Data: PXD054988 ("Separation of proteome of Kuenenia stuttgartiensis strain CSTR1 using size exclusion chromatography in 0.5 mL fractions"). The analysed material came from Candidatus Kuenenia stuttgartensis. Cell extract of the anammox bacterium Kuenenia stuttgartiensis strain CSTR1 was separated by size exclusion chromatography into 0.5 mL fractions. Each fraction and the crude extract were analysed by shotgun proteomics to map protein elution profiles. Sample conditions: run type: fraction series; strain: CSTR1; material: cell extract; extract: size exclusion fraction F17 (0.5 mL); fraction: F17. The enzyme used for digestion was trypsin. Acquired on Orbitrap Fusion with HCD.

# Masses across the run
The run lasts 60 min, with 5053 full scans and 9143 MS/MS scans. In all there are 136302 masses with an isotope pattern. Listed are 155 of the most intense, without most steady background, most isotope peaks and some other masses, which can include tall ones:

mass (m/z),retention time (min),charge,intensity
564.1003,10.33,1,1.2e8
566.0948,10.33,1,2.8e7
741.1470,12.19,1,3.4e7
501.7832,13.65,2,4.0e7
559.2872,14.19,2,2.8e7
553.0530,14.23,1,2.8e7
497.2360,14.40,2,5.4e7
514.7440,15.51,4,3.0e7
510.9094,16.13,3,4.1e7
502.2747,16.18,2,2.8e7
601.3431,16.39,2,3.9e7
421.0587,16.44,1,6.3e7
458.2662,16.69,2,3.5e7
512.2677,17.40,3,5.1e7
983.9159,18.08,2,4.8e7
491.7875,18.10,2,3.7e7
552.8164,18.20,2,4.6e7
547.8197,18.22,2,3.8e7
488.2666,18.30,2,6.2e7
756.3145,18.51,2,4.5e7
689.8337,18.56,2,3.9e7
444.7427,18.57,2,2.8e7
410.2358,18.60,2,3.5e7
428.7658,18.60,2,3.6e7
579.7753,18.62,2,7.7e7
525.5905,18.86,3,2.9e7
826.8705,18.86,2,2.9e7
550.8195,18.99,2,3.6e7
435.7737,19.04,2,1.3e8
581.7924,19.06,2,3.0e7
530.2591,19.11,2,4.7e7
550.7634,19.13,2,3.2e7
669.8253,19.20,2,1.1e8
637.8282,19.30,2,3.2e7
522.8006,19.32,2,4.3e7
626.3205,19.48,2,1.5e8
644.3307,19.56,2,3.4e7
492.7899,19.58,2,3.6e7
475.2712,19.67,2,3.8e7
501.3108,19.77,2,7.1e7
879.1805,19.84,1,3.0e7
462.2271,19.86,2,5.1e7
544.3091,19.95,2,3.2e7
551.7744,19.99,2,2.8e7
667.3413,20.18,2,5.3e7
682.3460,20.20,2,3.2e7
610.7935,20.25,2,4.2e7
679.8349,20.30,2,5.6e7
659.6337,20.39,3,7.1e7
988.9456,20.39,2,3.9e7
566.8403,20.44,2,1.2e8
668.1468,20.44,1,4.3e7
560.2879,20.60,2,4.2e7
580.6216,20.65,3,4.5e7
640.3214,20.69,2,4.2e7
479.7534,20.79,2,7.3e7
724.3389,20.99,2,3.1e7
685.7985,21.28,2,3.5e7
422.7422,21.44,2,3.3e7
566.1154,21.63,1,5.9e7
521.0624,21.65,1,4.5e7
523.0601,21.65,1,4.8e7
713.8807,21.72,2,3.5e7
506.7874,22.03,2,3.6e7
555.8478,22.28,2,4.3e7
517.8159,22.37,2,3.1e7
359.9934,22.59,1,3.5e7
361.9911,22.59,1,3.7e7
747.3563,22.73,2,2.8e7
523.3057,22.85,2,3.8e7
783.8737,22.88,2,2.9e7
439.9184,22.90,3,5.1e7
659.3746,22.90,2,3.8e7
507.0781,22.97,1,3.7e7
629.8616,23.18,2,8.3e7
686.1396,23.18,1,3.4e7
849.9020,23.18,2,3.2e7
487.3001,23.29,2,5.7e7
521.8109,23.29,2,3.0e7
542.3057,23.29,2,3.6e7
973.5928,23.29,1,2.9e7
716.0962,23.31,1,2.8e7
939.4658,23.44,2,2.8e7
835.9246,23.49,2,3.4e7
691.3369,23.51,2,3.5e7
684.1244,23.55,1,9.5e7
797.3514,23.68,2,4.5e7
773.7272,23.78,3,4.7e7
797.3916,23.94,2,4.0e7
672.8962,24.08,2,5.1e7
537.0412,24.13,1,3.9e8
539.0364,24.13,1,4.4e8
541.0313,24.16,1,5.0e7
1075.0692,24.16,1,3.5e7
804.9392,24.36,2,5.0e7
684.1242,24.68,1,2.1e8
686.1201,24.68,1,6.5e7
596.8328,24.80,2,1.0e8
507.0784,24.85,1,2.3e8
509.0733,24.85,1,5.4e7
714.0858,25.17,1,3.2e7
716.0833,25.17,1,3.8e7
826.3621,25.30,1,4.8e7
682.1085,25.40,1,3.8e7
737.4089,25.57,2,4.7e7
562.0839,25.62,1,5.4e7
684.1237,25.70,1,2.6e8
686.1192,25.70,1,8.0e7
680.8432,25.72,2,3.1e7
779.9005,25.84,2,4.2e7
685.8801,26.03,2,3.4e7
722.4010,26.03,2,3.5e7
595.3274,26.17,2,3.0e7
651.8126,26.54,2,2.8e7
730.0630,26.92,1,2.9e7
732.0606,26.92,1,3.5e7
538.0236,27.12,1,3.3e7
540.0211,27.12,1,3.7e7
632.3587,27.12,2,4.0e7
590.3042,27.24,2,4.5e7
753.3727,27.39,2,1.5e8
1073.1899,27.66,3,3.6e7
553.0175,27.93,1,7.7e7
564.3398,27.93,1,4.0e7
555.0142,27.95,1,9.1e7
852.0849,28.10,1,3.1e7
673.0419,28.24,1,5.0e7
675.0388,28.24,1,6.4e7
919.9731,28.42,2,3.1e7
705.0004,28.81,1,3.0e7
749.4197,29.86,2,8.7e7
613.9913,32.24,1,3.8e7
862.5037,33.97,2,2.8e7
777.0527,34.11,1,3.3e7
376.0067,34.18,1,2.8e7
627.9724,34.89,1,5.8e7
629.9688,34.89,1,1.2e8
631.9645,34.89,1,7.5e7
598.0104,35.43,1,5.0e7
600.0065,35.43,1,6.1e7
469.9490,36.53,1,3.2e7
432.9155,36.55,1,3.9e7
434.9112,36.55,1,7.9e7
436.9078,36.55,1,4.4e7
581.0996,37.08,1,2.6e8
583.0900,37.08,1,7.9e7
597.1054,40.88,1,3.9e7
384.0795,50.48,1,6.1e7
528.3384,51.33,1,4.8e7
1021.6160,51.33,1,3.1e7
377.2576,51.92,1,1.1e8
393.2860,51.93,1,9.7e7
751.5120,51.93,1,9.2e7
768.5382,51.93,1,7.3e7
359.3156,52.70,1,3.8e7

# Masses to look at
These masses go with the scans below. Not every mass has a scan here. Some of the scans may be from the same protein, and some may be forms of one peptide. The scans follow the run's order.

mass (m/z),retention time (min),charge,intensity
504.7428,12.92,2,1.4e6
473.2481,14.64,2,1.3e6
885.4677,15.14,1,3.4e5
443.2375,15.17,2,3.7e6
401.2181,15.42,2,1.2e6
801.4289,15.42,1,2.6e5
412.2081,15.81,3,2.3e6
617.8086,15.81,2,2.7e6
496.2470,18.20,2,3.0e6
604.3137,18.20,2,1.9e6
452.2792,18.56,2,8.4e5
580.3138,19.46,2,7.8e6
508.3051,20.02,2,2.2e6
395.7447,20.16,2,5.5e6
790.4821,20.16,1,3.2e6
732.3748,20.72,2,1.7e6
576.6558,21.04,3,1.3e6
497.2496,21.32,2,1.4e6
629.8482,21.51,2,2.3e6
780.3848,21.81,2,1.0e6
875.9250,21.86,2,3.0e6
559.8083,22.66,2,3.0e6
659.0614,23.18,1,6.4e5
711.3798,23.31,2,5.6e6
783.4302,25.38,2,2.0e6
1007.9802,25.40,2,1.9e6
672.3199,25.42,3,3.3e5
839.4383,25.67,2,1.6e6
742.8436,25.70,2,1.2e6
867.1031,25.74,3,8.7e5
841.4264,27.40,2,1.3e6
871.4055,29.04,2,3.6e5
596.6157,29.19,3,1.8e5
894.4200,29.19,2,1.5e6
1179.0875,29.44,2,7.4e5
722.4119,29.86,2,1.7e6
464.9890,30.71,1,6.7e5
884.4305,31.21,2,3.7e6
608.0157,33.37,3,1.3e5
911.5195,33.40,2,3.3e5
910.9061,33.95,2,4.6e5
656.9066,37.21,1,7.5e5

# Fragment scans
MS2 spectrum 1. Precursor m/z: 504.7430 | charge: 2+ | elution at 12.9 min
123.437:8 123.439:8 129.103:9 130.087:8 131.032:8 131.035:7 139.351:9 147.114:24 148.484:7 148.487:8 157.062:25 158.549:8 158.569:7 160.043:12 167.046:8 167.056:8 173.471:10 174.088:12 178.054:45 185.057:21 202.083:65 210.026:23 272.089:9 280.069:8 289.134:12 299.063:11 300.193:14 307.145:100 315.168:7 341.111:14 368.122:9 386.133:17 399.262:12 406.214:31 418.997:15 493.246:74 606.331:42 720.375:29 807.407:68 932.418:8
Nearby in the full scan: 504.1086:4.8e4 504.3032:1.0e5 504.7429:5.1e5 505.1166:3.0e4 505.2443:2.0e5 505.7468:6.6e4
Possible peptides: {"SNSNLSVC[Carbamidomethyl]K": "99%"}
Source protein: Diaminopimelate decarboxylase (lysa, Q1Q5N0, Kuenenia stuttgartiensis)
Identified fragments: {"y1": 147.114, "y2": 307.145, "y3": 406.214, "y4": 493.246, "y5": 606.331, "y6": 720.375, "y7": 807.407, "b2": 202.083, "y1-H2O": 129.103, "y1-NH3": 130.087, "y2-H2O": 289.134, "b2-NH3": 185.057, "b3-NH3": 272.089, "b4-NH3": 386.133, "a2": 174.088, "internal LSV": 300.193, "internal SNL": 315.168}

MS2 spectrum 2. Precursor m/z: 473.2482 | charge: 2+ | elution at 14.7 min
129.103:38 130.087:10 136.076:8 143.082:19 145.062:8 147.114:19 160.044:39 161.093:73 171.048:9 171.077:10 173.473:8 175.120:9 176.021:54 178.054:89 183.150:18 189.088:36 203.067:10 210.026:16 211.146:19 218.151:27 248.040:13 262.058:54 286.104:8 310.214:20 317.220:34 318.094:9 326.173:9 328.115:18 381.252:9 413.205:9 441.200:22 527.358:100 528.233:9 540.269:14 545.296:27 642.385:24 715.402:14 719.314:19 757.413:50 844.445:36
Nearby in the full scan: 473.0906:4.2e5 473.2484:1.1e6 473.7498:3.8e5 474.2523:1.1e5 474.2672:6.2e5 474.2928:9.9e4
Possible peptides: {"TSDDPIVAK": "99%"}
Source protein: Thiazole synthase (thiG, A0A6G7GXW0, Kuenenia stuttgartiensis)
Identified fragments: {"y1": 147.114, "y2": 218.151, "y3": 317.220, "y5": 527.358, "y6": 642.385, "y7": 757.413, "y8": 844.445, "b2": 189.088, "y1-H2O": 129.103, "y1-NH3": 130.087, "b2-H2O": 171.077, "b3-H2O": 286.104, "a2": 161.093, "internal PI-CO": 183.150, "internal SD": 203.067, "internal PI": 211.146, "internal PIV": 310.214, "internal SDD": 318.094, "internal DPI": 326.173, "internal DDP": 328.115, "internal PIVA": 381.252, "internal DDPI": 441.200}

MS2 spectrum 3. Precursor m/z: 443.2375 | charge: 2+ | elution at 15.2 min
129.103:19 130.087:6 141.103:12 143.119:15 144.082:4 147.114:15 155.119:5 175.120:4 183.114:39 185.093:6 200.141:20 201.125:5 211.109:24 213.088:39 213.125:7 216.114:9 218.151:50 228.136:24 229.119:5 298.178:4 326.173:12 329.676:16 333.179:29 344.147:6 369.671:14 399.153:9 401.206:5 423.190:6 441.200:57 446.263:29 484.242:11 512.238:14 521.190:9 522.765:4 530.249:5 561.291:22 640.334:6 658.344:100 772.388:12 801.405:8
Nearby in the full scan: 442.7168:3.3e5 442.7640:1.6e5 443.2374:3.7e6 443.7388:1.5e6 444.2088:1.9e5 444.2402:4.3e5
Possible peptides: {"INPDIDAK": "99%"}
Source protein: Diaminopimelate decarboxylase (lysa, Q1Q5N0, Kuenenia stuttgartiensis)
Identified fragments: {"y1": 147.114, "y2": 218.151, "y3": 333.179, "y4": 446.263, "y5": 561.291, "y6": 658.344, "y6^2": 329.676, "y7": 772.388, "b2": 228.136, "y1-H2O": 129.103, "y1-NH3": 130.087, "y2-NH3": 201.125, "y6-H2O": 640.334, "b2-NH3": 211.109, "b4-NH3": 423.190, "a2": 200.141, "internal PD-CO": 185.093, "internal PD": 213.088, "internal DI": 229.119, "internal PDI": 326.173, "internal DID": 344.147, "internal PDID": 441.200, "internal PDIDA": 512.238}

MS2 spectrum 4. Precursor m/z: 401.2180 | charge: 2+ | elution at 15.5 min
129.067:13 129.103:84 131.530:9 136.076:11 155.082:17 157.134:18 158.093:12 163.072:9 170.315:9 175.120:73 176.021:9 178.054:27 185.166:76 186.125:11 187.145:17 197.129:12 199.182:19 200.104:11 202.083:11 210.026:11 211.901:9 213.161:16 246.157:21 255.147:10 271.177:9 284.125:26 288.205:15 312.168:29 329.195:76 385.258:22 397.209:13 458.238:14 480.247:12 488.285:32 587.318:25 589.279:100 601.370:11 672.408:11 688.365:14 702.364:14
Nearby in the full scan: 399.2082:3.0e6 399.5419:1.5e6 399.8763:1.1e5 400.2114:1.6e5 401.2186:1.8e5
Possible peptides: {"VIMEPGR": "90%"}
Source protein: Diaminopimelate decarboxylase (lysa, Q1Q5N0, Kuenenia stuttgartiensis)
Identified fragments: {"y1": 175.120, "y3": 329.195, "y4": 458.238, "y5": 589.279, "y6": 702.364, "b2": 213.161, "y1-NH3": 158.093, "y3-NH3": 312.168, "a2": 185.166, "internal PG": 155.082, "internal EPG": 284.125}

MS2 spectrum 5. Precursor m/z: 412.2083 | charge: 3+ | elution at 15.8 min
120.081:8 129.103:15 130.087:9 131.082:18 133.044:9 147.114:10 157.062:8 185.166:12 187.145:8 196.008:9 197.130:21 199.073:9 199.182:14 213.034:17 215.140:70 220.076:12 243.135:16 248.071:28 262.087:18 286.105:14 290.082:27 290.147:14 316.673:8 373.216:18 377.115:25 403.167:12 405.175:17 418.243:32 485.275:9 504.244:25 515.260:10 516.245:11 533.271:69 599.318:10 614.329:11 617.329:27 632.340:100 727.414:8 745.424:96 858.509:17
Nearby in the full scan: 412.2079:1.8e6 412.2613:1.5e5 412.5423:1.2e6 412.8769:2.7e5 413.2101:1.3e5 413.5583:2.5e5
Possible peptides: {"SC[Carbamidomethyl]EILVDRDK": "99%"}
Source protein: Diaminopimelate decarboxylase (lysa, Q1Q5N0, Kuenenia stuttgartiensis)
Identified fragments: {"y1": 147.114, "y3": 418.243, "y4": 533.271, "y5": 632.340, "y5^2": 316.673, "y6": 745.424, "y6^2": 373.216, "y7": 858.509, "b2": 248.071, "b3": 377.115, "y1-H2O": 129.103, "y1-NH3": 130.087, "y4-H2O": 515.260, "y4-NH3": 516.245, "y5-H2O": 614.329, "y6-H2O": 727.414, "y8-H2O^2": 485.275, "a2": 220.076, "internal EI-CO": 215.140, "internal EI": 243.135, "internal C[Carbamidomethyl]E-CO": 262.087, "internal C[Carbamidomethyl]E": 290.082, "internal C[Carbamidomethyl]EI": 403.167, "Imm-C(cam)": 133.044}

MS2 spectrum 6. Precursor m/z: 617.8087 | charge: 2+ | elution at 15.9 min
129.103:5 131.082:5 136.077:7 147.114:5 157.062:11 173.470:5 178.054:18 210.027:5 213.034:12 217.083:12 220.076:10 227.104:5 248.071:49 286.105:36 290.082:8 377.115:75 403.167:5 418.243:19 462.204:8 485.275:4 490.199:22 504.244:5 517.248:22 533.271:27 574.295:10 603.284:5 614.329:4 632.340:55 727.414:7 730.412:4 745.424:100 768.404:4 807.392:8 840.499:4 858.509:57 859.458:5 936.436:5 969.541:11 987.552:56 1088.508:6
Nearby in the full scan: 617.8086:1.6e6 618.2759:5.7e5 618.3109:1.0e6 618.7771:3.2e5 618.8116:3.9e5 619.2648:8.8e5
The same neutral mass as scan 5, at another charge and at about the same time. Recurring here: scan 5's b2, b3, y1, y3, y4, y5, y6 and y7.
Possible peptides: {"SC[Carbamidomethyl]EILVDRDK": "99%"}
Source protein: Diaminopimelate decarboxylase (lysa, Q1Q5N0, Kuenenia stuttgartiensis)
Identified fragments: {"y1": 147.114, "y3": 418.243, "y4": 533.271, "y5": 632.340, "y6": 745.424, "y7": 858.509, "y8": 987.552, "y9^2": 574.295, "b2": 248.071, "b3": 377.115, "b4": 490.199, "b5": 603.284, "b9": 1088.508, "y1-H2O": 129.103, "y5-H2O": 614.329, "y6-H2O": 727.414, "y7-H2O": 840.499, "y8-H2O": 969.541, "y8-H2O^2": 485.275, "a2": 220.076, "a4": 462.204, "internal C[Carbamidomethyl]E": 290.082, "internal C[Carbamidomethyl]EI": 403.167}

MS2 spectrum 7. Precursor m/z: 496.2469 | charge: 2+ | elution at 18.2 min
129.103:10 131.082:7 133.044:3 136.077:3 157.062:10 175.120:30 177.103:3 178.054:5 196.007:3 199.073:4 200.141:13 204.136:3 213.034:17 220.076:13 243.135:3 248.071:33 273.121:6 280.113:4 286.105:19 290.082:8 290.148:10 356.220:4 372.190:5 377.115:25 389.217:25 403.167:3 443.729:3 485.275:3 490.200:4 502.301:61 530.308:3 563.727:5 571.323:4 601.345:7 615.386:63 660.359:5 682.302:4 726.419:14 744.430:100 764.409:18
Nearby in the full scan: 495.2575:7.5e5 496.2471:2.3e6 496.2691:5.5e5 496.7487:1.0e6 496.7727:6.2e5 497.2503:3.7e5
Relative to scan 6, this peptide measures about 243.12 Da lighter. Recurring here: scan 6's b2, b3 and b4. Moved by the same mass: that scan's y3 to 175.120 (y1 here), y4 to 290.148 (y2 here), y5 to 389.217 (y3 here), y6 to 502.301 (y4 here), y7 to 615.386 (y5 here).
Possible peptides: {"SC[Carbamidomethyl]EILVDR": "99%"}
Source protein: Diaminopimelate decarboxylase (lysa, Q1Q5N0, Kuenenia stuttgartiensis)
Identified fragments: {"y1": 175.120, "y2": 290.148, "y3": 389.217, "y4": 502.301, "y5": 615.386, "y6": 744.430, "b2": 248.071, "b3": 377.115, "b4": 490.200, "y2-NH3": 273.121, "y3-NH3": 372.190, "y4-NH3": 485.275, "y6-H2O": 726.419, "y7-H2O^2": 443.729, "a2": 220.076, "internal EI": 243.135, "internal C[Carbamidomethyl]E": 290.082, "internal EIL": 356.220, "internal C[Carbamidomethyl]EI": 403.167, "Imm-C(cam)": 133.044}

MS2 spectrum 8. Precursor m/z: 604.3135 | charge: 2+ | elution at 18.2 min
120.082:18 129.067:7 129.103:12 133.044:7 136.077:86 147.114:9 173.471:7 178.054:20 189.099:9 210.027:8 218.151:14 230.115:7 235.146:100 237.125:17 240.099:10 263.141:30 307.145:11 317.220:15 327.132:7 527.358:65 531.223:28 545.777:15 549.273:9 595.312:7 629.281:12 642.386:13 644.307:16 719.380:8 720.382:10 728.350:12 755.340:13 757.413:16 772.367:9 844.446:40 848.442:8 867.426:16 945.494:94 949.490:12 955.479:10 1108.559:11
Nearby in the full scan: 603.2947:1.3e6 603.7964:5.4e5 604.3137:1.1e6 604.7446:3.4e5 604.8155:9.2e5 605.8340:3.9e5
Compared with scan 2, the neutral mass is about 262.13 Da heavier. The peaks in common include that scan's y1, y2, y3, y5, y6, y7 and y8.
Possible peptides: {"VYTSDDPIVAK": "99%"}
Source protein: Thiazole synthase (thiG, A0A6G7GXW0, Kuenenia stuttgartiensis)
Identified fragments: {"y1": 147.114, "y2": 218.151, "y3": 317.220, "y5": 527.358, "y6": 642.386, "y7": 757.413, "y8": 844.446, "y9": 945.494, "y10": 1108.559, "b2": 263.141, "y1-H2O": 129.103, "y10-H2O^2": 545.777, "a2": 235.146, "parent-H2O^2": 595.312, "Imm-Y": 136.077}

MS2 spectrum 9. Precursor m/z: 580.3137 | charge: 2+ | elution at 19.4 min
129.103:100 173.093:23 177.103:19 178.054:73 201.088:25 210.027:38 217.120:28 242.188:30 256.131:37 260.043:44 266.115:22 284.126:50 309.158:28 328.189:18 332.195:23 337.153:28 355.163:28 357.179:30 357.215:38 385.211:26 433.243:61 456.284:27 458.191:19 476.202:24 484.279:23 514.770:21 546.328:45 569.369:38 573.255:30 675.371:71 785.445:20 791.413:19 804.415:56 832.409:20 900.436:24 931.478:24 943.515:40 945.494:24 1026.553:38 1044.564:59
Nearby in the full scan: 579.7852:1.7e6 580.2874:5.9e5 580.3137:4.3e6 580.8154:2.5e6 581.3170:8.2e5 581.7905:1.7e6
Possible peptides: {"IKDIVSETGTP": "99%"}
Source protein: Diaminopimelate decarboxylase (lysa, Q1Q5N0, Kuenenia stuttgartiensis)
Identified fragments: {"y2": 217.120, "b2": 242.188, "b3": 357.215, "b5": 569.369, "b7": 785.445, "b9": 943.515, "b10": 1044.564, "y3-H2O": 256.131, "y4-H2O": 357.179, "y6-H2O": 573.255, "y9-H2O": 900.436, "y10-H2O^2": 514.770, "b10-H2O": 1026.553, "internal DIV": 328.189, "internal KDIV": 456.284}

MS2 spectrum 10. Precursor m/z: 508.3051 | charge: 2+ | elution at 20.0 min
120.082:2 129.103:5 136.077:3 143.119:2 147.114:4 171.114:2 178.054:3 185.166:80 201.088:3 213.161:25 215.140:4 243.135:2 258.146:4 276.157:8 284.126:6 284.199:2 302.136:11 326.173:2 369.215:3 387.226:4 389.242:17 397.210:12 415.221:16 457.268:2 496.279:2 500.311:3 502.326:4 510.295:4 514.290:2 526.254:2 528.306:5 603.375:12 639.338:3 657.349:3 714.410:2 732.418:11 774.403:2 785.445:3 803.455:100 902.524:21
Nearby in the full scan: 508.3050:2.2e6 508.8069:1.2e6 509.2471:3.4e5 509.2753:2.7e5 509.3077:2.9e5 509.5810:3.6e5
Possible peptides: {"IVAETIIEK": "99%"}
Source protein: Diaminopimelate decarboxylase (lysa, Q1Q5N0, Kuenenia stuttgartiensis)
Identified fragments: {"y1": 147.114, "y2": 276.157, "y3": 389.242, "y4": 502.326, "y5": 603.375, "y6": 732.418, "y7": 803.455, "y8": 902.524, "b2": 213.161, "b3": 284.199, "b5": 514.290, "y1-H2O": 129.103, "y2-H2O": 258.146, "y6-H2O": 714.410, "y7-H2O": 785.445, "b5-H2O": 496.279, "a2": 185.166, "internal VA-CO": 143.119, "internal VA": 171.114, "internal AE": 201.088, "internal TI": 215.140, "internal IE": 243.135, "internal AET-H2O": 284.126, "internal AET": 302.136, "internal AETI": 415.221, "internal ETII": 457.268}

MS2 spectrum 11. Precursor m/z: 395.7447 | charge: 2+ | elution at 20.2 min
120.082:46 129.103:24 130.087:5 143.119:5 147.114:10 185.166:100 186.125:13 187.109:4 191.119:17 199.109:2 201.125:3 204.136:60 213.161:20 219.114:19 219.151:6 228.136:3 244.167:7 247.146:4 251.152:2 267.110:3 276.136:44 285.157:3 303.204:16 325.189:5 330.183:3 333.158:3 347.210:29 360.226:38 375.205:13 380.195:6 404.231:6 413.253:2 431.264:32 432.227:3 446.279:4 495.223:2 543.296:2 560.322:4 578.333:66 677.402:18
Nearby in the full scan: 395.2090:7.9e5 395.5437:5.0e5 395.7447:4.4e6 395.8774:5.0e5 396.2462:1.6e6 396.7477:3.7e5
Possible peptides: {"IVFAGVGK": "99%"}
Source protein: Diaminopimelate decarboxylase (lysa, Q1Q5N0, Kuenenia stuttgartiensis)
Identified fragments: {"y1": 147.114, "y2": 204.136, "y3": 303.204, "y6": 578.333, "y7": 677.402, "b2": 213.161, "b3": 360.226, "b4": 431.264, "y1-H2O": 129.103, "y1-NH3": 130.087, "y2-H2O": 186.125, "y2-NH3": 187.109, "b4-H2O": 413.253, "a2": 185.166, "internal FA-CO": 191.119, "internal FA": 219.114, "internal VF-CO": 219.151, "internal AGV": 228.136, "internal VF": 247.146, "internal FAG": 276.136, "internal AGVG": 285.157, "internal VFAG": 375.205, "Imm-F": 120.082}

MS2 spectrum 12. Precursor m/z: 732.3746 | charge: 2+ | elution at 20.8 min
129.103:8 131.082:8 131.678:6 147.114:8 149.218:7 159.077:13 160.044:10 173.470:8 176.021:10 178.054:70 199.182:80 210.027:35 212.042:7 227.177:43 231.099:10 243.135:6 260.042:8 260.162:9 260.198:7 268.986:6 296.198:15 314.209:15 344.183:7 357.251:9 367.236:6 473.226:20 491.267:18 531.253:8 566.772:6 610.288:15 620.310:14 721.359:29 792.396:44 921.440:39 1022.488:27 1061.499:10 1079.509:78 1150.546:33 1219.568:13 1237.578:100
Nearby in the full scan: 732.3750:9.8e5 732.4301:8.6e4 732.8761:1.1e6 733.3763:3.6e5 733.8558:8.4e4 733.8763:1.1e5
Possible peptides: {"LLSAGTEATEC[Carbamidomethyl]ALK": "99%"}
Source protein: Aspartate aminotransferase family protein (KsCSTR_47490, A0A6G7GX23, Kuenenia stuttgartiensis)
Identified fragments: {"y1": 147.114, "y2": 260.198, "y4": 491.267, "y5": 620.310, "y6": 721.359, "y7": 792.396, "y8": 921.440, "y9": 1022.488, "y10": 1079.509, "y11": 1150.546, "y12": 1237.578, "b2": 227.177, "b3": 314.209, "y1-H2O": 129.103, "y10-H2O": 1061.499, "y10-H2O^2": 531.253, "y11-H2O^2": 566.772, "y12-H2O": 1219.568, "y12-H2O^2": 610.288, "b3-H2O": 296.198, "b4-H2O": 367.236, "a2": 199.182, "internal SA-CO": 131.082, "internal SA": 159.077, "internal TE": 231.099}

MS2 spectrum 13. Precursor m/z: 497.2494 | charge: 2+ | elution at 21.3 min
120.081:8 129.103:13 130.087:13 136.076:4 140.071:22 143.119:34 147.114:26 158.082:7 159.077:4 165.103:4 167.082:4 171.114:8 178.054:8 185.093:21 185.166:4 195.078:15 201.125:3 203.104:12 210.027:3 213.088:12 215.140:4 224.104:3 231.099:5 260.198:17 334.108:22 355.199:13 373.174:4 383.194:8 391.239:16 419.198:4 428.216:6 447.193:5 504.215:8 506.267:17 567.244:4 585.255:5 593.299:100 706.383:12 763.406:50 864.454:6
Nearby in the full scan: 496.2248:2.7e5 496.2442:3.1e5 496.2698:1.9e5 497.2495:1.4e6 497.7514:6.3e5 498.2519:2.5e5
Possible peptides: {"ETGLSDMIK": "99%"}
Source protein: Thiazole synthase (thiG, A0A6G7GXW0, Kuenenia stuttgartiensis)
Identified fragments: {"y1": 147.114, "y2": 260.198, "y3": 391.239, "y4": 506.267, "y5": 593.299, "y6": 706.383, "y7": 763.406, "y8": 864.454, "b2": 231.099, "y1-H2O": 129.103, "y1-NH3": 130.087, "b2-H2O": 213.088, "b4-H2O": 383.194, "b6-H2O": 585.255, "a2": 203.104, "internal GL-CO": 143.119, "internal TG": 159.077, "internal GL": 171.114, "internal LS": 201.125, "internal SDM": 334.108, "internal GLSD": 373.174, "internal LSDM": 447.193}

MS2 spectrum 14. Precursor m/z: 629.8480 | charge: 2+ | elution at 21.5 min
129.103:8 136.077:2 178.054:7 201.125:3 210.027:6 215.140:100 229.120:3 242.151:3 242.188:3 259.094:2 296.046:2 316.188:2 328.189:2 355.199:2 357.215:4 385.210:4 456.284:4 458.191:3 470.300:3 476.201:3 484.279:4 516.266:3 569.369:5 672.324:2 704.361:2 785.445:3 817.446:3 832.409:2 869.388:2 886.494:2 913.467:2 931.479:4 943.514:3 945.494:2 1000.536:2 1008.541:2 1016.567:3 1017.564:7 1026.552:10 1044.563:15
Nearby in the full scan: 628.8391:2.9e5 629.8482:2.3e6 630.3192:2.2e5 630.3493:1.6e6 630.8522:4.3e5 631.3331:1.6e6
Relative to scan 9, the neutral mass is about 99.07 Da heavier. Shared peaks include scan 9's b2, b3, b5, b7, b9 and b10. Shifted by that mass: scan 9's y2 to 316.188 (y3 here).
Possible peptides: {"IKDIVSETGTPV": "99%"}
Source protein: Diaminopimelate decarboxylase (lysa, Q1Q5N0, Kuenenia stuttgartiensis)
Identified fragments: {"y2": 215.140, "y3": 316.188, "b2": 242.188, "b3": 357.215, "b4": 470.300, "b5": 569.369, "b7": 785.445, "b8": 886.494, "b9": 943.514, "b10": 1044.563, "y4-H2O": 355.199, "y7-H2O": 672.324, "b10-H2O": 1026.552, "a10": 1016.567, "internal DI-CO": 201.125, "internal DI": 229.120, "internal DIV": 328.189, "internal KDIV": 456.284}

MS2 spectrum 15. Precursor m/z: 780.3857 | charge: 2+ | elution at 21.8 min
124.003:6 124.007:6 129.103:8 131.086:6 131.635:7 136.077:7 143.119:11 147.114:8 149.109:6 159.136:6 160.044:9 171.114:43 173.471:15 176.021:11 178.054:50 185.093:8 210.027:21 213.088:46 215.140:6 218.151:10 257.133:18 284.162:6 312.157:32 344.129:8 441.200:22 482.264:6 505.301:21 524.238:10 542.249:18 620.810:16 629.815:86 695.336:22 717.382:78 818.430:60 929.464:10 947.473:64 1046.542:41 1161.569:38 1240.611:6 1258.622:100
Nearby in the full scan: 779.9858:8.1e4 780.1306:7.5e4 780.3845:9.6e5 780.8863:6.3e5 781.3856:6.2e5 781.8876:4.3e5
Possible peptides: {"VAMPDVETPDTSVAK": "99%"}
Source protein: Diaminopimelate decarboxylase (lysa, Q1Q5N0, Kuenenia stuttgartiensis)
Identified fragments: {"y1": 147.114, "y2": 218.151, "y5": 505.301, "y7": 717.382, "y8": 818.430, "y9": 947.473, "y10": 1046.542, "y11": 1161.569, "y12": 1258.622, "y12^2": 629.815, "y13^2": 695.336, "b2": 171.114, "y1-H2O": 129.103, "y9-H2O": 929.464, "y12-H2O": 1240.611, "y12-H2O^2": 620.810, "a2": 143.119, "internal PD-CO": 185.093, "internal PD": 213.088, "internal PDV": 312.157, "internal MPD": 344.129, "internal PDVE": 441.200, "internal PDVET": 542.249}

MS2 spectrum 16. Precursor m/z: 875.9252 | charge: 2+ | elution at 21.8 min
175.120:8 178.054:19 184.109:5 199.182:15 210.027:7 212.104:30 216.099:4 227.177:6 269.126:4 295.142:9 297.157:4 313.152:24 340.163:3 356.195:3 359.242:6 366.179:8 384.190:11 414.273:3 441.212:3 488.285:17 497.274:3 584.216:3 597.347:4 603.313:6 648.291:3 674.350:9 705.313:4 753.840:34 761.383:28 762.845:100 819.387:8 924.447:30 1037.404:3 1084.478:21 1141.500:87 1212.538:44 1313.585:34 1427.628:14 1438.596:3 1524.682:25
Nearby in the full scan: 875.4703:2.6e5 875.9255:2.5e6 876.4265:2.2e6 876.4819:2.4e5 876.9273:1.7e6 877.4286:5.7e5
Possible peptides: {"ILPNTAGC[Carbamidomethyl]YSADEAIR": "99%"}
Source protein: Thiazole synthase (thiG, A0A6G7GXW0, Kuenenia stuttgartiensis)
Identified fragments: {"y1": 175.120, "y3": 359.242, "y4": 488.285, "y5": 603.313, "y6": 674.350, "y7": 761.383, "y8": 924.447, "y9": 1084.478, "y10": 1141.500, "y11": 1212.538, "y12": 1313.585, "y13": 1427.628, "y14": 1524.682, "y14^2": 762.845, "y15^2": 819.387, "b2": 227.177, "y12-H2O^2": 648.291, "y13-H2O^2": 705.313, "y14-H2O^2": 753.840, "a2": 199.182, "internal PN-CO": 184.109, "internal PN": 212.104, "internal NT": 216.099, "internal PNT-H2O": 295.142, "internal PNT": 313.152, "internal PNTA": 384.190, "internal PNTAG": 441.212}

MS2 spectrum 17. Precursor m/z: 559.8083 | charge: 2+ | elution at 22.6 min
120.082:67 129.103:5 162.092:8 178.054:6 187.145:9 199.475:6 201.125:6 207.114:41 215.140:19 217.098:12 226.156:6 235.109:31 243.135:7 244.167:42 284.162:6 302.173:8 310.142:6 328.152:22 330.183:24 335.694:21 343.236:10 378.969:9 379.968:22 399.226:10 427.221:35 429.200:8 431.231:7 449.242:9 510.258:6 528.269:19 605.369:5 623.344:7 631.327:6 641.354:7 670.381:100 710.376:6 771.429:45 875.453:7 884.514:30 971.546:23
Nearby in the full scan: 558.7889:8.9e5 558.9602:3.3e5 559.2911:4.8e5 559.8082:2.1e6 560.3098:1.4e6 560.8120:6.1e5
Possible peptides: {"FSLTPTEVPK": "99%"}
Source protein: Aspartate aminotransferase family protein (KsCSTR_47490, A0A6G7GX23, Kuenenia stuttgartiensis)
Identified fragments: {"y2": 244.167, "y3": 343.236, "y6": 670.381, "y6^2": 335.694, "y7": 771.429, "y8": 884.514, "y9": 971.546, "b2": 235.109, "b4": 449.242, "b8": 875.453, "y1-H2O": 129.103, "y2-H2O": 226.156, "b2-H2O": 217.098, "b3-H2O": 330.183, "b4-H2O": 431.231, "a2": 207.114, "internal LT-CO": 187.145, "internal SL": 201.125, "internal LT": 215.140, "internal SLT-H2O": 284.162, "internal SLT": 302.173, "internal PTE-H2O": 310.142, "internal PTE": 328.152, "internal SLTP": 399.226, "internal PTEV": 427.221, "internal TPTE": 429.200, "Imm-F": 120.082}

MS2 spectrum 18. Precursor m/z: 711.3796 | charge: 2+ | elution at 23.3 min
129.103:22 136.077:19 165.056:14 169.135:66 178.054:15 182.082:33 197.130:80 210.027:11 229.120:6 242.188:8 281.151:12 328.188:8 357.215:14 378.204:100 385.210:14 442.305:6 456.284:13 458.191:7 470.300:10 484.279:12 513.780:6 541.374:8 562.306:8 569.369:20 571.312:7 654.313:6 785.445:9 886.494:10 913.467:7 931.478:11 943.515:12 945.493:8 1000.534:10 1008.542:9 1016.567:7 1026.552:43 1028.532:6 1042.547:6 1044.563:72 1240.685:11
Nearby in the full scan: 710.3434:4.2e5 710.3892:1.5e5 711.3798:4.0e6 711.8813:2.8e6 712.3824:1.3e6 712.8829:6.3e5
Against scan 14, this peptide measures about 163.06 Da heavier. Shared peaks include that scan's b2, b3, b4, b5, b7, b8, b9 and b10. Shifted by that mass: scan 14's y2 to 378.204 (y3 here).
Possible peptides: {"IKDIVSETGTPVY": "99%"}
Source protein: Diaminopimelate decarboxylase (lysa, Q1Q5N0, Kuenenia stuttgartiensis)
Identified fragments: {"y1": 182.082, "y2": 281.151, "y3": 378.204, "b2": 242.188, "b3": 357.215, "b4": 470.300, "b5": 569.369, "b7": 785.445, "b8": 886.494, "b9": 943.515, "b10": 1044.563, "b11^2": 571.312, "b12": 1240.685, "b10-H2O": 1026.552, "b10-H2O^2": 513.780, "b11-H2O^2": 562.306, "a4": 442.305, "a5": 541.374, "a10": 1016.567, "internal PV-CO": 169.135, "internal PV": 197.130, "internal DI": 229.120, "internal DIV": 328.188, "internal KDIV": 456.284, "Imm-Y": 136.077}

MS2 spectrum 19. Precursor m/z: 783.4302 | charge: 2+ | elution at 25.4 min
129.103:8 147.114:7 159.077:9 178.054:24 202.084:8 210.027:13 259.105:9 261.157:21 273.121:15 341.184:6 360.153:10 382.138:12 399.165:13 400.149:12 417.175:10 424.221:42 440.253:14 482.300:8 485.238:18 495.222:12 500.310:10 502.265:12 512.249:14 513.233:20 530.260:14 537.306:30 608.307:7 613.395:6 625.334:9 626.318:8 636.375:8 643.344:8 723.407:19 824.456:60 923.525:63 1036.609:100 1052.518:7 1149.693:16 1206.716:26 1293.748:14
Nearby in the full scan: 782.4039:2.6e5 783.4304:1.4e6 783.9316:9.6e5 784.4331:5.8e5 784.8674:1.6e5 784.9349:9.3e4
Possible peptides: {"TGNSGILVTSVIYNK": "99%"}
Source protein: Diaminopimelate decarboxylase (lysa, Q1Q5N0, Kuenenia stuttgartiensis)
Identified fragments: {"y1": 147.114, "y2": 261.157, "y3": 424.221, "y4": 537.306, "y5": 636.375, "y6": 723.407, "y7": 824.456, "y8": 923.525, "y9": 1036.609, "y10": 1149.693, "y11": 1206.716, "y12": 1293.748, "b2": 159.077, "b3": 273.121, "b4": 360.153, "b5": 417.175, "b6": 530.260, "b7": 643.344, "y1-H2O": 129.103, "b5-H2O": 399.165, "b5-NH3": 400.149, "b6-H2O": 512.249, "b6-NH3": 513.233, "b7-H2O": 625.334, "b7-NH3": 626.318, "a6": 502.265, "internal NS": 202.084, "internal GNS": 259.105}

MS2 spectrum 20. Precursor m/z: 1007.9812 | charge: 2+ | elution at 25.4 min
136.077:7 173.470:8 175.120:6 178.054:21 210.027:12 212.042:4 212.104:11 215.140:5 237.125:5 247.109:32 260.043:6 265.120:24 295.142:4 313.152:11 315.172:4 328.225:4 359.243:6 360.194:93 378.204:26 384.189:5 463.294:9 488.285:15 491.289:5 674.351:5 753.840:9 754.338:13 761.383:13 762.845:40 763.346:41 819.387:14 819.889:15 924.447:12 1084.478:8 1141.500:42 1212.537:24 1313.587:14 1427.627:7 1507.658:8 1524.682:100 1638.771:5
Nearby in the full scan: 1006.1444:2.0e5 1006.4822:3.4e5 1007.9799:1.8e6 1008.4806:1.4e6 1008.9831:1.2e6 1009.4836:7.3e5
Against scan 16, the neutral mass is about 264.11 Da heavier. Recurring here: that scan's y9, y10, y11, y12, y13, y14, y14^2 and y15^2. Moved by the same mass: that scan's b2 to 491.289 (b4 here).
Possible peptides: {"YTILPNTAGC[Carbamidomethyl]YSADEAIR": "99%"}
Source protein: Thiazole synthase (thiG, A0A6G7GXW0, Kuenenia stuttgartiensis)
Identified fragments: {"y1": 175.120, "y3": 359.243, "y4": 488.285, "y6": 674.351, "y7": 761.383, "y8": 924.447, "y9": 1084.478, "y10": 1141.500, "y11": 1212.537, "y12": 1313.587, "y13": 1427.627, "y14": 1524.682, "y14^2": 762.845, "y15^2": 819.387, "b2": 265.120, "b3": 378.204, "b4": 491.289, "y14-NH3": 1507.658, "y14-H2O^2": 753.840, "y14-NH3^2": 754.338, "b2-H2O": 247.109, "b3-H2O": 360.194, "a2": 237.125, "a4": 463.294, "internal PN": 212.104, "internal TI": 215.140, "internal PNT-H2O": 295.142, "internal PNT": 313.152, "internal TIL": 328.225, "internal PNTA": 384.189, "Imm-Y": 136.077, "y14^2 iso1": 763.346, "y15^2 iso1": 819.889}

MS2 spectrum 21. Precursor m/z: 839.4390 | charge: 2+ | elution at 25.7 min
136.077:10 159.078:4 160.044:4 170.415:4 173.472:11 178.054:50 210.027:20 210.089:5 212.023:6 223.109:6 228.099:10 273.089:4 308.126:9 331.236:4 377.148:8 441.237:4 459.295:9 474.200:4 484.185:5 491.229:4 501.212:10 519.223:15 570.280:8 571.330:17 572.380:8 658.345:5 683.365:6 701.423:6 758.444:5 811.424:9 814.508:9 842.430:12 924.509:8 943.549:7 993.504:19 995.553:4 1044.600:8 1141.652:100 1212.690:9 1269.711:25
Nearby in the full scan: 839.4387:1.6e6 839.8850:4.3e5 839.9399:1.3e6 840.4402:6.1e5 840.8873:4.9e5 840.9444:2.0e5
Possible peptides: none found

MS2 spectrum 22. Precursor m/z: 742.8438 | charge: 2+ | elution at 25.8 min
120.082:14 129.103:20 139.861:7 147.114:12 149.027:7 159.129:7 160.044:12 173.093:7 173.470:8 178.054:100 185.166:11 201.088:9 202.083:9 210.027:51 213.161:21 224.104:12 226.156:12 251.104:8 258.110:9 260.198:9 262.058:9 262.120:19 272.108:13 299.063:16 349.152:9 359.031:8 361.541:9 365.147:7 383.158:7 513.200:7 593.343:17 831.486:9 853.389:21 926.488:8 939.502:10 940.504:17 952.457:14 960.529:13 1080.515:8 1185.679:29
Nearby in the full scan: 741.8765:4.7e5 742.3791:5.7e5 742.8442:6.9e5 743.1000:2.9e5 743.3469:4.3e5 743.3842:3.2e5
Possible peptides: {"AEGFQVYDAWGNK": "99%"}
Source protein: Aspartate aminotransferase family protein (KsCSTR_47490, A0A6G7GX23, Kuenenia stuttgartiensis)
Identified fragments: {"y1": 147.114, "y7": 853.389, "y8": 952.457, "y9": 1080.515, "b2": 201.088, "b3": 258.110, "y1-H2O": 129.103, "a2": 173.093, "Imm-F": 120.082}

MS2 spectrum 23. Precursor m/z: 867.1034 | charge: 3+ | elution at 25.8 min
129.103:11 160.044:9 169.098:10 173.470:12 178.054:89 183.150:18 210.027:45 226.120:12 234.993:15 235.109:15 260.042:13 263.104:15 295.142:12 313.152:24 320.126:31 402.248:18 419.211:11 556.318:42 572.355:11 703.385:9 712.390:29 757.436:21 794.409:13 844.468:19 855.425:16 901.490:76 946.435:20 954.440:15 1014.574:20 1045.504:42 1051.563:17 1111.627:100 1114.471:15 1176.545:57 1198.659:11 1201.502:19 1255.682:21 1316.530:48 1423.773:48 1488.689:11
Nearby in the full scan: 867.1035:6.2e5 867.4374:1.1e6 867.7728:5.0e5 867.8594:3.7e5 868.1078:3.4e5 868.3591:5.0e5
Possible peptides: {"KLEDAGATC[Carbamidomethyl]VMPAGSPIGSGQGILNR": "90%"}
Source protein: Thiazole synthase (thiG, A0A6G7GXW0, Kuenenia stuttgartiensis)
Identified fragments: {"y3": 402.248, "y5": 572.355, "y7": 757.436, "y8": 844.468, "y9": 901.490, "y10": 1014.574, "y11": 1111.627, "y11^2": 556.318, "y12": 1198.659, "y13": 1255.682, "y15": 1423.773, "y15^2": 712.390, "b9": 946.435, "b10": 1045.504, "b11": 1176.545, "b15": 1488.689, "y15-H2O^2": 703.385, "internal PA": 169.098, "internal PAG": 226.120, "internal PAGS": 313.152}

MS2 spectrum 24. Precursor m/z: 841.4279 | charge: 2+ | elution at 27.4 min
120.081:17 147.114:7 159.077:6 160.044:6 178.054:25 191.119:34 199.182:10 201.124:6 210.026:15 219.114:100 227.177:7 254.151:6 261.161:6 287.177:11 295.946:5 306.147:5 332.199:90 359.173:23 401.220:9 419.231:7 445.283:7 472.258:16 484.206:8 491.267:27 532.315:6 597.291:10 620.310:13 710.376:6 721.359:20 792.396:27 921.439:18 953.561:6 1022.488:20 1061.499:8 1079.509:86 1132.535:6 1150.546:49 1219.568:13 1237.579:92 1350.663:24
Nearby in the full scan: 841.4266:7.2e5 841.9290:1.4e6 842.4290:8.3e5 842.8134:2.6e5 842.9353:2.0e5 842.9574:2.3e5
Relative to scan 12, the neutral mass is about 218.11 Da heavier. Recurring here: that scan's y5, y6, y7, y8, y9, y10, y11 and y12. Shifted by that mass: that scan's b2 to 445.283 (b4 here), b3 to 532.315 (b5 here).
Possible peptides: {"AFLLSAGTEATEC[Carbamidomethyl]ALK": "99%"}
Source protein: Aspartate aminotransferase family protein (KsCSTR_47490, A0A6G7GX23, Kuenenia stuttgartiensis)
Identified fragments: {"y1": 147.114, "y4": 491.267, "y5": 620.310, "y6": 721.359, "y7": 792.396, "y8": 921.439, "y9": 1022.488, "y10": 1079.509, "y11": 1150.546, "y12": 1237.579, "y13": 1350.663, "b2": 219.114, "b3": 332.199, "b4": 445.283, "b5": 532.315, "y10-H2O": 1061.499, "y11-H2O": 1132.535, "y12-H2O": 1219.568, "a2": 191.119, "internal SA": 159.077, "internal LL-CO": 199.182, "internal LS": 201.124, "internal LL": 227.177, "internal FL": 261.161, "Imm-F": 120.081}

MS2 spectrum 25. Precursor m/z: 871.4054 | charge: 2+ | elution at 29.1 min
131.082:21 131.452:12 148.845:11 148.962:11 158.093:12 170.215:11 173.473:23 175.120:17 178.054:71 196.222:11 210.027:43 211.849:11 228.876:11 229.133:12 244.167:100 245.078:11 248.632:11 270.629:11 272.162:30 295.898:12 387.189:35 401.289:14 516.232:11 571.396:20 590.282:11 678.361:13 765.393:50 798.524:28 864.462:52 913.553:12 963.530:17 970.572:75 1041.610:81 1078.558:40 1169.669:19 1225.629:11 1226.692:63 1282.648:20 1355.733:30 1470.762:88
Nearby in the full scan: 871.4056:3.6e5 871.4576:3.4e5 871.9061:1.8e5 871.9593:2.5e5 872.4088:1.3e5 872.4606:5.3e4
Possible peptides: {"ADEGSGFDVVSGGELFR": "99%"}
Source protein: Diaminopimelate decarboxylase (lysa, Q1Q5N0, Kuenenia stuttgartiensis)
Identified fragments: {"y1": 175.120, "y6": 678.361, "y7": 765.393, "y8": 864.462, "y9": 963.530, "y10": 1078.558, "y11": 1225.629, "y12": 1282.648, "y1-NH3": 158.093}

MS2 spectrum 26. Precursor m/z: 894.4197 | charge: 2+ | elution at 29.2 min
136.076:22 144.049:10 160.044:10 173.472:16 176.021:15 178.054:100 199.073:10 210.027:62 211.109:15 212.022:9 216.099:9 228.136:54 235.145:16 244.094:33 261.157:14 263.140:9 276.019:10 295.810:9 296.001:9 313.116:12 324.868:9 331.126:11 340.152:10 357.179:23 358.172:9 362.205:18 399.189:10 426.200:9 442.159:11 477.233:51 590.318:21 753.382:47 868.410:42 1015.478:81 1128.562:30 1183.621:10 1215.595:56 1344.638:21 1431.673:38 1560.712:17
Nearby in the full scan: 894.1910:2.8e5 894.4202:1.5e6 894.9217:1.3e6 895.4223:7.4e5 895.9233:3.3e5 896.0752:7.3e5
Possible peptides: {"INESESLFDYIDTNK": "99%"}
Source protein: Thiazole synthase (thiG, A0A6G7GXW0, Kuenenia stuttgartiensis)
Identified fragments: {"y2": 261.157, "y3": 362.205, "y4": 477.233, "y5": 590.318, "y6": 753.382, "y7": 868.410, "y8": 1015.478, "y9": 1128.562, "y10": 1215.595, "y11": 1344.638, "y12": 1431.673, "y13": 1560.712, "b2": 228.136, "b3": 357.179, "b2-NH3": 211.109, "b3-NH3": 340.152, "b4-H2O": 426.200, "internal TN": 216.099, "internal NE": 244.094, "internal NES-H2O": 313.116, "internal NES": 331.126, "Imm-Y": 136.076}

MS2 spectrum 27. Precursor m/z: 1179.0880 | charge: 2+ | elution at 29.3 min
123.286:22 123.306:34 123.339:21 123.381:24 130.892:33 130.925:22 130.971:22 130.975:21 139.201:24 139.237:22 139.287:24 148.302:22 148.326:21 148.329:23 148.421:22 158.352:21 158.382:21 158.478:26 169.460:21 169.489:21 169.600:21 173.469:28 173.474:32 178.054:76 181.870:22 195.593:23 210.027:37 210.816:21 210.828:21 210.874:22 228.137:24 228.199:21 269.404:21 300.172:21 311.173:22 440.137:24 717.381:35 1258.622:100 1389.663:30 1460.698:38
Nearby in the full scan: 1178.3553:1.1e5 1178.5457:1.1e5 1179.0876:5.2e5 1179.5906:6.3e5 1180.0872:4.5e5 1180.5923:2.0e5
Possible peptides: {"IWPVNTSVAMPDVETPDTSVAK": "60%", "other": "40%"}
Source protein: Diaminopimelate decarboxylase (lysa, Q1Q5N0, Kuenenia stuttgartiensis), if the peptide is right
Identified fragments: {"y7": 717.381, "y12": 1258.622, "y13": 1389.663, "y14": 1460.698, "b2": 300.172, "internal PVN": 311.173}

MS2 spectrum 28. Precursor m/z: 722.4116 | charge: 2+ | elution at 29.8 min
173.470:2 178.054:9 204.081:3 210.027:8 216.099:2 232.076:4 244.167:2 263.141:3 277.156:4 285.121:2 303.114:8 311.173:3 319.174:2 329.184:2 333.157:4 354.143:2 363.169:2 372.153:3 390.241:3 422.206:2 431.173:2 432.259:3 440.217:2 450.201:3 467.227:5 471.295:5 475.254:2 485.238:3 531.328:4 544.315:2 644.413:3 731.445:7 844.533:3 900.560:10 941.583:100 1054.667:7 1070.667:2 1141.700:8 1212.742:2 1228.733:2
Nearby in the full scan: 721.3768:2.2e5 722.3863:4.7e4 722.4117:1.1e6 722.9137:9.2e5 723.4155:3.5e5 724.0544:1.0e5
Possible peptides: {"GASSSLPLSIVLGSR": "99%"}
Source protein: Aspartate aminotransferase family protein (KsCSTR_47490, A0A6G7GX23, Kuenenia stuttgartiensis)
Identified fragments: {"y3": 319.174, "y4": 432.259, "y5": 531.328, "y6": 644.413, "y7": 731.445, "y8": 844.533, "y9": 941.583, "y9^2": 471.295, "y10": 1054.667, "y11": 1141.700, "y12": 1228.733, "b3": 216.099, "b4-H2O": 285.121, "b5-H2O": 372.153, "b6-H2O": 485.238}

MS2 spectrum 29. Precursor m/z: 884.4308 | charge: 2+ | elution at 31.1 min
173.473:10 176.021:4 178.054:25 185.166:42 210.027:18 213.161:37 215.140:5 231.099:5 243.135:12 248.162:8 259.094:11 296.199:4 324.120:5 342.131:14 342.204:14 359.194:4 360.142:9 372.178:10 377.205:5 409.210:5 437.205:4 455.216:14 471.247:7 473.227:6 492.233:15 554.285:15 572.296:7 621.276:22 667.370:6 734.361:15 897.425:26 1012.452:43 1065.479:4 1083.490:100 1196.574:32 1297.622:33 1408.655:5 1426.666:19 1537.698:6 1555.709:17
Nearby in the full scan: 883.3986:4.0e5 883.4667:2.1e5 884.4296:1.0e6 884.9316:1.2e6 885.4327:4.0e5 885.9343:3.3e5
Possible peptides: {"VLEETIADYIEDETK": "99%"}
Source protein: Aspartate aminotransferase family protein (KsCSTR_47490, A0A6G7GX23, Kuenenia stuttgartiensis)
Identified fragments: {"y2": 248.162, "y3": 377.205, "y4": 492.233, "y5": 621.276, "y6": 734.361, "y7": 897.425, "y8": 1012.452, "y9": 1083.490, "y10": 1196.574, "y11": 1297.622, "y12": 1426.666, "y13": 1555.709, "b2": 213.161, "b3": 342.204, "b4": 471.247, "b5": 572.296, "y3-H2O": 359.194, "y9-H2O": 1065.479, "y12-H2O": 1408.655, "y13-H2O": 1537.698, "b5-H2O": 554.285, "b6-H2O": 667.370, "a2": 185.166, "internal TI": 215.140, "internal ET": 231.099, "internal LE": 243.135, "internal EE": 259.094, "internal EET-H2O": 342.131, "internal EET": 360.142, "internal LEE": 372.178, "internal LEET": 473.227}

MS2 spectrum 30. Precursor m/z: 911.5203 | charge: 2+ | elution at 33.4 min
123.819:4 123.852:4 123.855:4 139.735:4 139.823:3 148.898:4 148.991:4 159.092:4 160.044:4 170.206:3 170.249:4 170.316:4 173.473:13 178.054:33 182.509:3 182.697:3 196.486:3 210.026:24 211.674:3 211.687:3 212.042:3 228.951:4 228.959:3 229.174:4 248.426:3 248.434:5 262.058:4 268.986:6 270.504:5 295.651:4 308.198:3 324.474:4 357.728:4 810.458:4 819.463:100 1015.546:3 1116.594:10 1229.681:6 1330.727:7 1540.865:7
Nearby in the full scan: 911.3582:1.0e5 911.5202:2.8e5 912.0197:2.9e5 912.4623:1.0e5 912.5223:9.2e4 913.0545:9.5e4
Possible peptides: {"LAPPLTITEEALLEGVR": "90%"}
Source protein: Aspartate aminotransferase family protein (KsCSTR_47490, A0A6G7GX23, Kuenenia stuttgartiensis)
Identified fragments: {"y9": 1015.546, "y10": 1116.594, "y11": 1229.681, "y12": 1330.727, "y14": 1540.865, "y15^2": 819.463, "y15-H2O^2": 810.458, "internal PPL": 308.198}

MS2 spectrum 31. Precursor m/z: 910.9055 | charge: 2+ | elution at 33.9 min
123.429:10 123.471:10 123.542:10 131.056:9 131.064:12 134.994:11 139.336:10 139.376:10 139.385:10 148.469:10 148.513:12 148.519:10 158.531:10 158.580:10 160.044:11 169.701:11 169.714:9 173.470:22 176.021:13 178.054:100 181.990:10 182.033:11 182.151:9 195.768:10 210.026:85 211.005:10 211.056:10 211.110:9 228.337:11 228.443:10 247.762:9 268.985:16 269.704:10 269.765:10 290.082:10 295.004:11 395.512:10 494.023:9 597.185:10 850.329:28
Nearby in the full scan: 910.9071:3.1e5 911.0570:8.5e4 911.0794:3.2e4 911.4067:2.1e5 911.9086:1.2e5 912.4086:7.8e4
Possible peptides: {"QGMDLVDIVGPVC[Carbamidomethyl]ESSD": "50%", "other": "50%"}
Source protein: Diaminopimelate decarboxylase (lysa, Q1Q5N0, Kuenenia stuttgartiensis), if the peptide is right
Identified fragments: {"y5": 597.185, "y8": 850.329}

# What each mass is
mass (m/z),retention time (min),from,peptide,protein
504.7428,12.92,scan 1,SNSNLSVC[Carbamidomethyl]K,lysa
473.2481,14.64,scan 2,TSDDPIVAK,thiG
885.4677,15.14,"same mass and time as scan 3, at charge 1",INPDIDAK,lysa
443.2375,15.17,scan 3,INPDIDAK,lysa
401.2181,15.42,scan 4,VIMEPGR,lysa
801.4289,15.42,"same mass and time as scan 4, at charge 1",VIMEPGR,lysa
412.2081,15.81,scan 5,SC[Carbamidomethyl]EILVDRDK,lysa
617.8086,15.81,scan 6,SC[Carbamidomethyl]EILVDRDK,lysa
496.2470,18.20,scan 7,SC[Carbamidomethyl]EILVDR,lysa
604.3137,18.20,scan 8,VYTSDDPIVAK,thiG
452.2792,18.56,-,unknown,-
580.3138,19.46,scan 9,IKDIVSETGTP,lysa
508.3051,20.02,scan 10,IVAETIIEK,lysa
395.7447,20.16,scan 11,IVFAGVGK,lysa
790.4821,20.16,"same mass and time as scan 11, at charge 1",IVFAGVGK,lysa
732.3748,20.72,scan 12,LLSAGTEATEC[Carbamidomethyl]ALK,Aspartate aminotransferase family protein (A0A6G7GX23)
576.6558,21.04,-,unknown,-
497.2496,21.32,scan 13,ETGLSDMIK,thiG
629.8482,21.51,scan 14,IKDIVSETGTPV,lysa
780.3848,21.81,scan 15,VAMPDVETPDTSVAK,lysa
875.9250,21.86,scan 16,ILPNTAGC[Carbamidomethyl]YSADEAIR,thiG
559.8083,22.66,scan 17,FSLTPTEVPK,Aspartate aminotransferase family protein (A0A6G7GX23)
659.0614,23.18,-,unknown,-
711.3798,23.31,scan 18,IKDIVSETGTPVY,lysa
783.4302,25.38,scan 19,TGNSGILVTSVIYNK,lysa
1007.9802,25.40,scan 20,YTILPNTAGC[Carbamidomethyl]YSADEAIR,thiG
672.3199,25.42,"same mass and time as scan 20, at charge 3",YTILPNTAGC[Carbamidomethyl]YSADEAIR,thiG
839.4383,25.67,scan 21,unknown,-
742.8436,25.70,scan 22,AEGFQVYDAWGNK,Aspartate aminotransferase family protein (A0A6G7GX23)
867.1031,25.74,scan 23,KLEDAGATC[Carbamidomethyl]VMPAGSPIGSGQGILNR,thiG
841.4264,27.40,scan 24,AFLLSAGTEATEC[Carbamidomethyl]ALK,Aspartate aminotransferase family protein (A0A6G7GX23)
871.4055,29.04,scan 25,ADEGSGFDVVSGGELFR,lysa
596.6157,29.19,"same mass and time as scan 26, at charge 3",INESESLFDYIDTNK,thiG
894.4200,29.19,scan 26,INESESLFDYIDTNK,thiG
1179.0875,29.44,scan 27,IWPVNTSVAMPDVETPDTSVAK (uncertain),"lysa, if the peptide is right"
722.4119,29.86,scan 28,GASSSLPLSIVLGSR,Aspartate aminotransferase family protein (A0A6G7GX23)
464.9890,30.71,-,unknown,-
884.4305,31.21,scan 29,VLEETIADYIEDETK,Aspartate aminotransferase family protein (A0A6G7GX23)
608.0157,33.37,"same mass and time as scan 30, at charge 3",LAPPLTITEEALLEGVR,Aspartate aminotransferase family protein (A0A6G7GX23)
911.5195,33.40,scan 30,LAPPLTITEEALLEGVR,Aspartate aminotransferase family protein (A0A6G7GX23)
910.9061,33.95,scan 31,QGMDLVDIVGPVC[Carbamidomethyl]ESSD (uncertain),"lysa, if the peptide is right"
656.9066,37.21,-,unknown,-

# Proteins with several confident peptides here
- Scans 1, 3, 4, 5, 6, 7, 9, 10, 11, 14, 15, 18, 19 and 25: 13 peptides of Diaminopimelate decarboxylase (lysa, Q1Q5N0, Kuenenia stuttgartiensis). These scans cover residues 18-30, 61-69, 72-88, 99-106, 150-157, 176-184, 270-276, 279-293, 330-344 and 400-409 of its 429 residues. Scans 27 and 31 may belong here too.
- Scans 2, 8, 13, 16, 20, 23 and 26: 7 peptides of Thiazole synthase (thiG, A0A6G7GXW0, Kuenenia stuttgartiensis). These scans cover residues 69-101, 108-116 and 149-185 of its 272 residues.
- Scans 12, 17, 22, 24, 28, 29 and 30: 7 peptides of Aspartate aminotransferase family protein (KsCSTR_47490, A0A6G7GX23, Kuenenia stuttgartiensis). These scans cover residues 6-15, 58-70, 131-146, 304-318 and 431-462 of its 462 residues.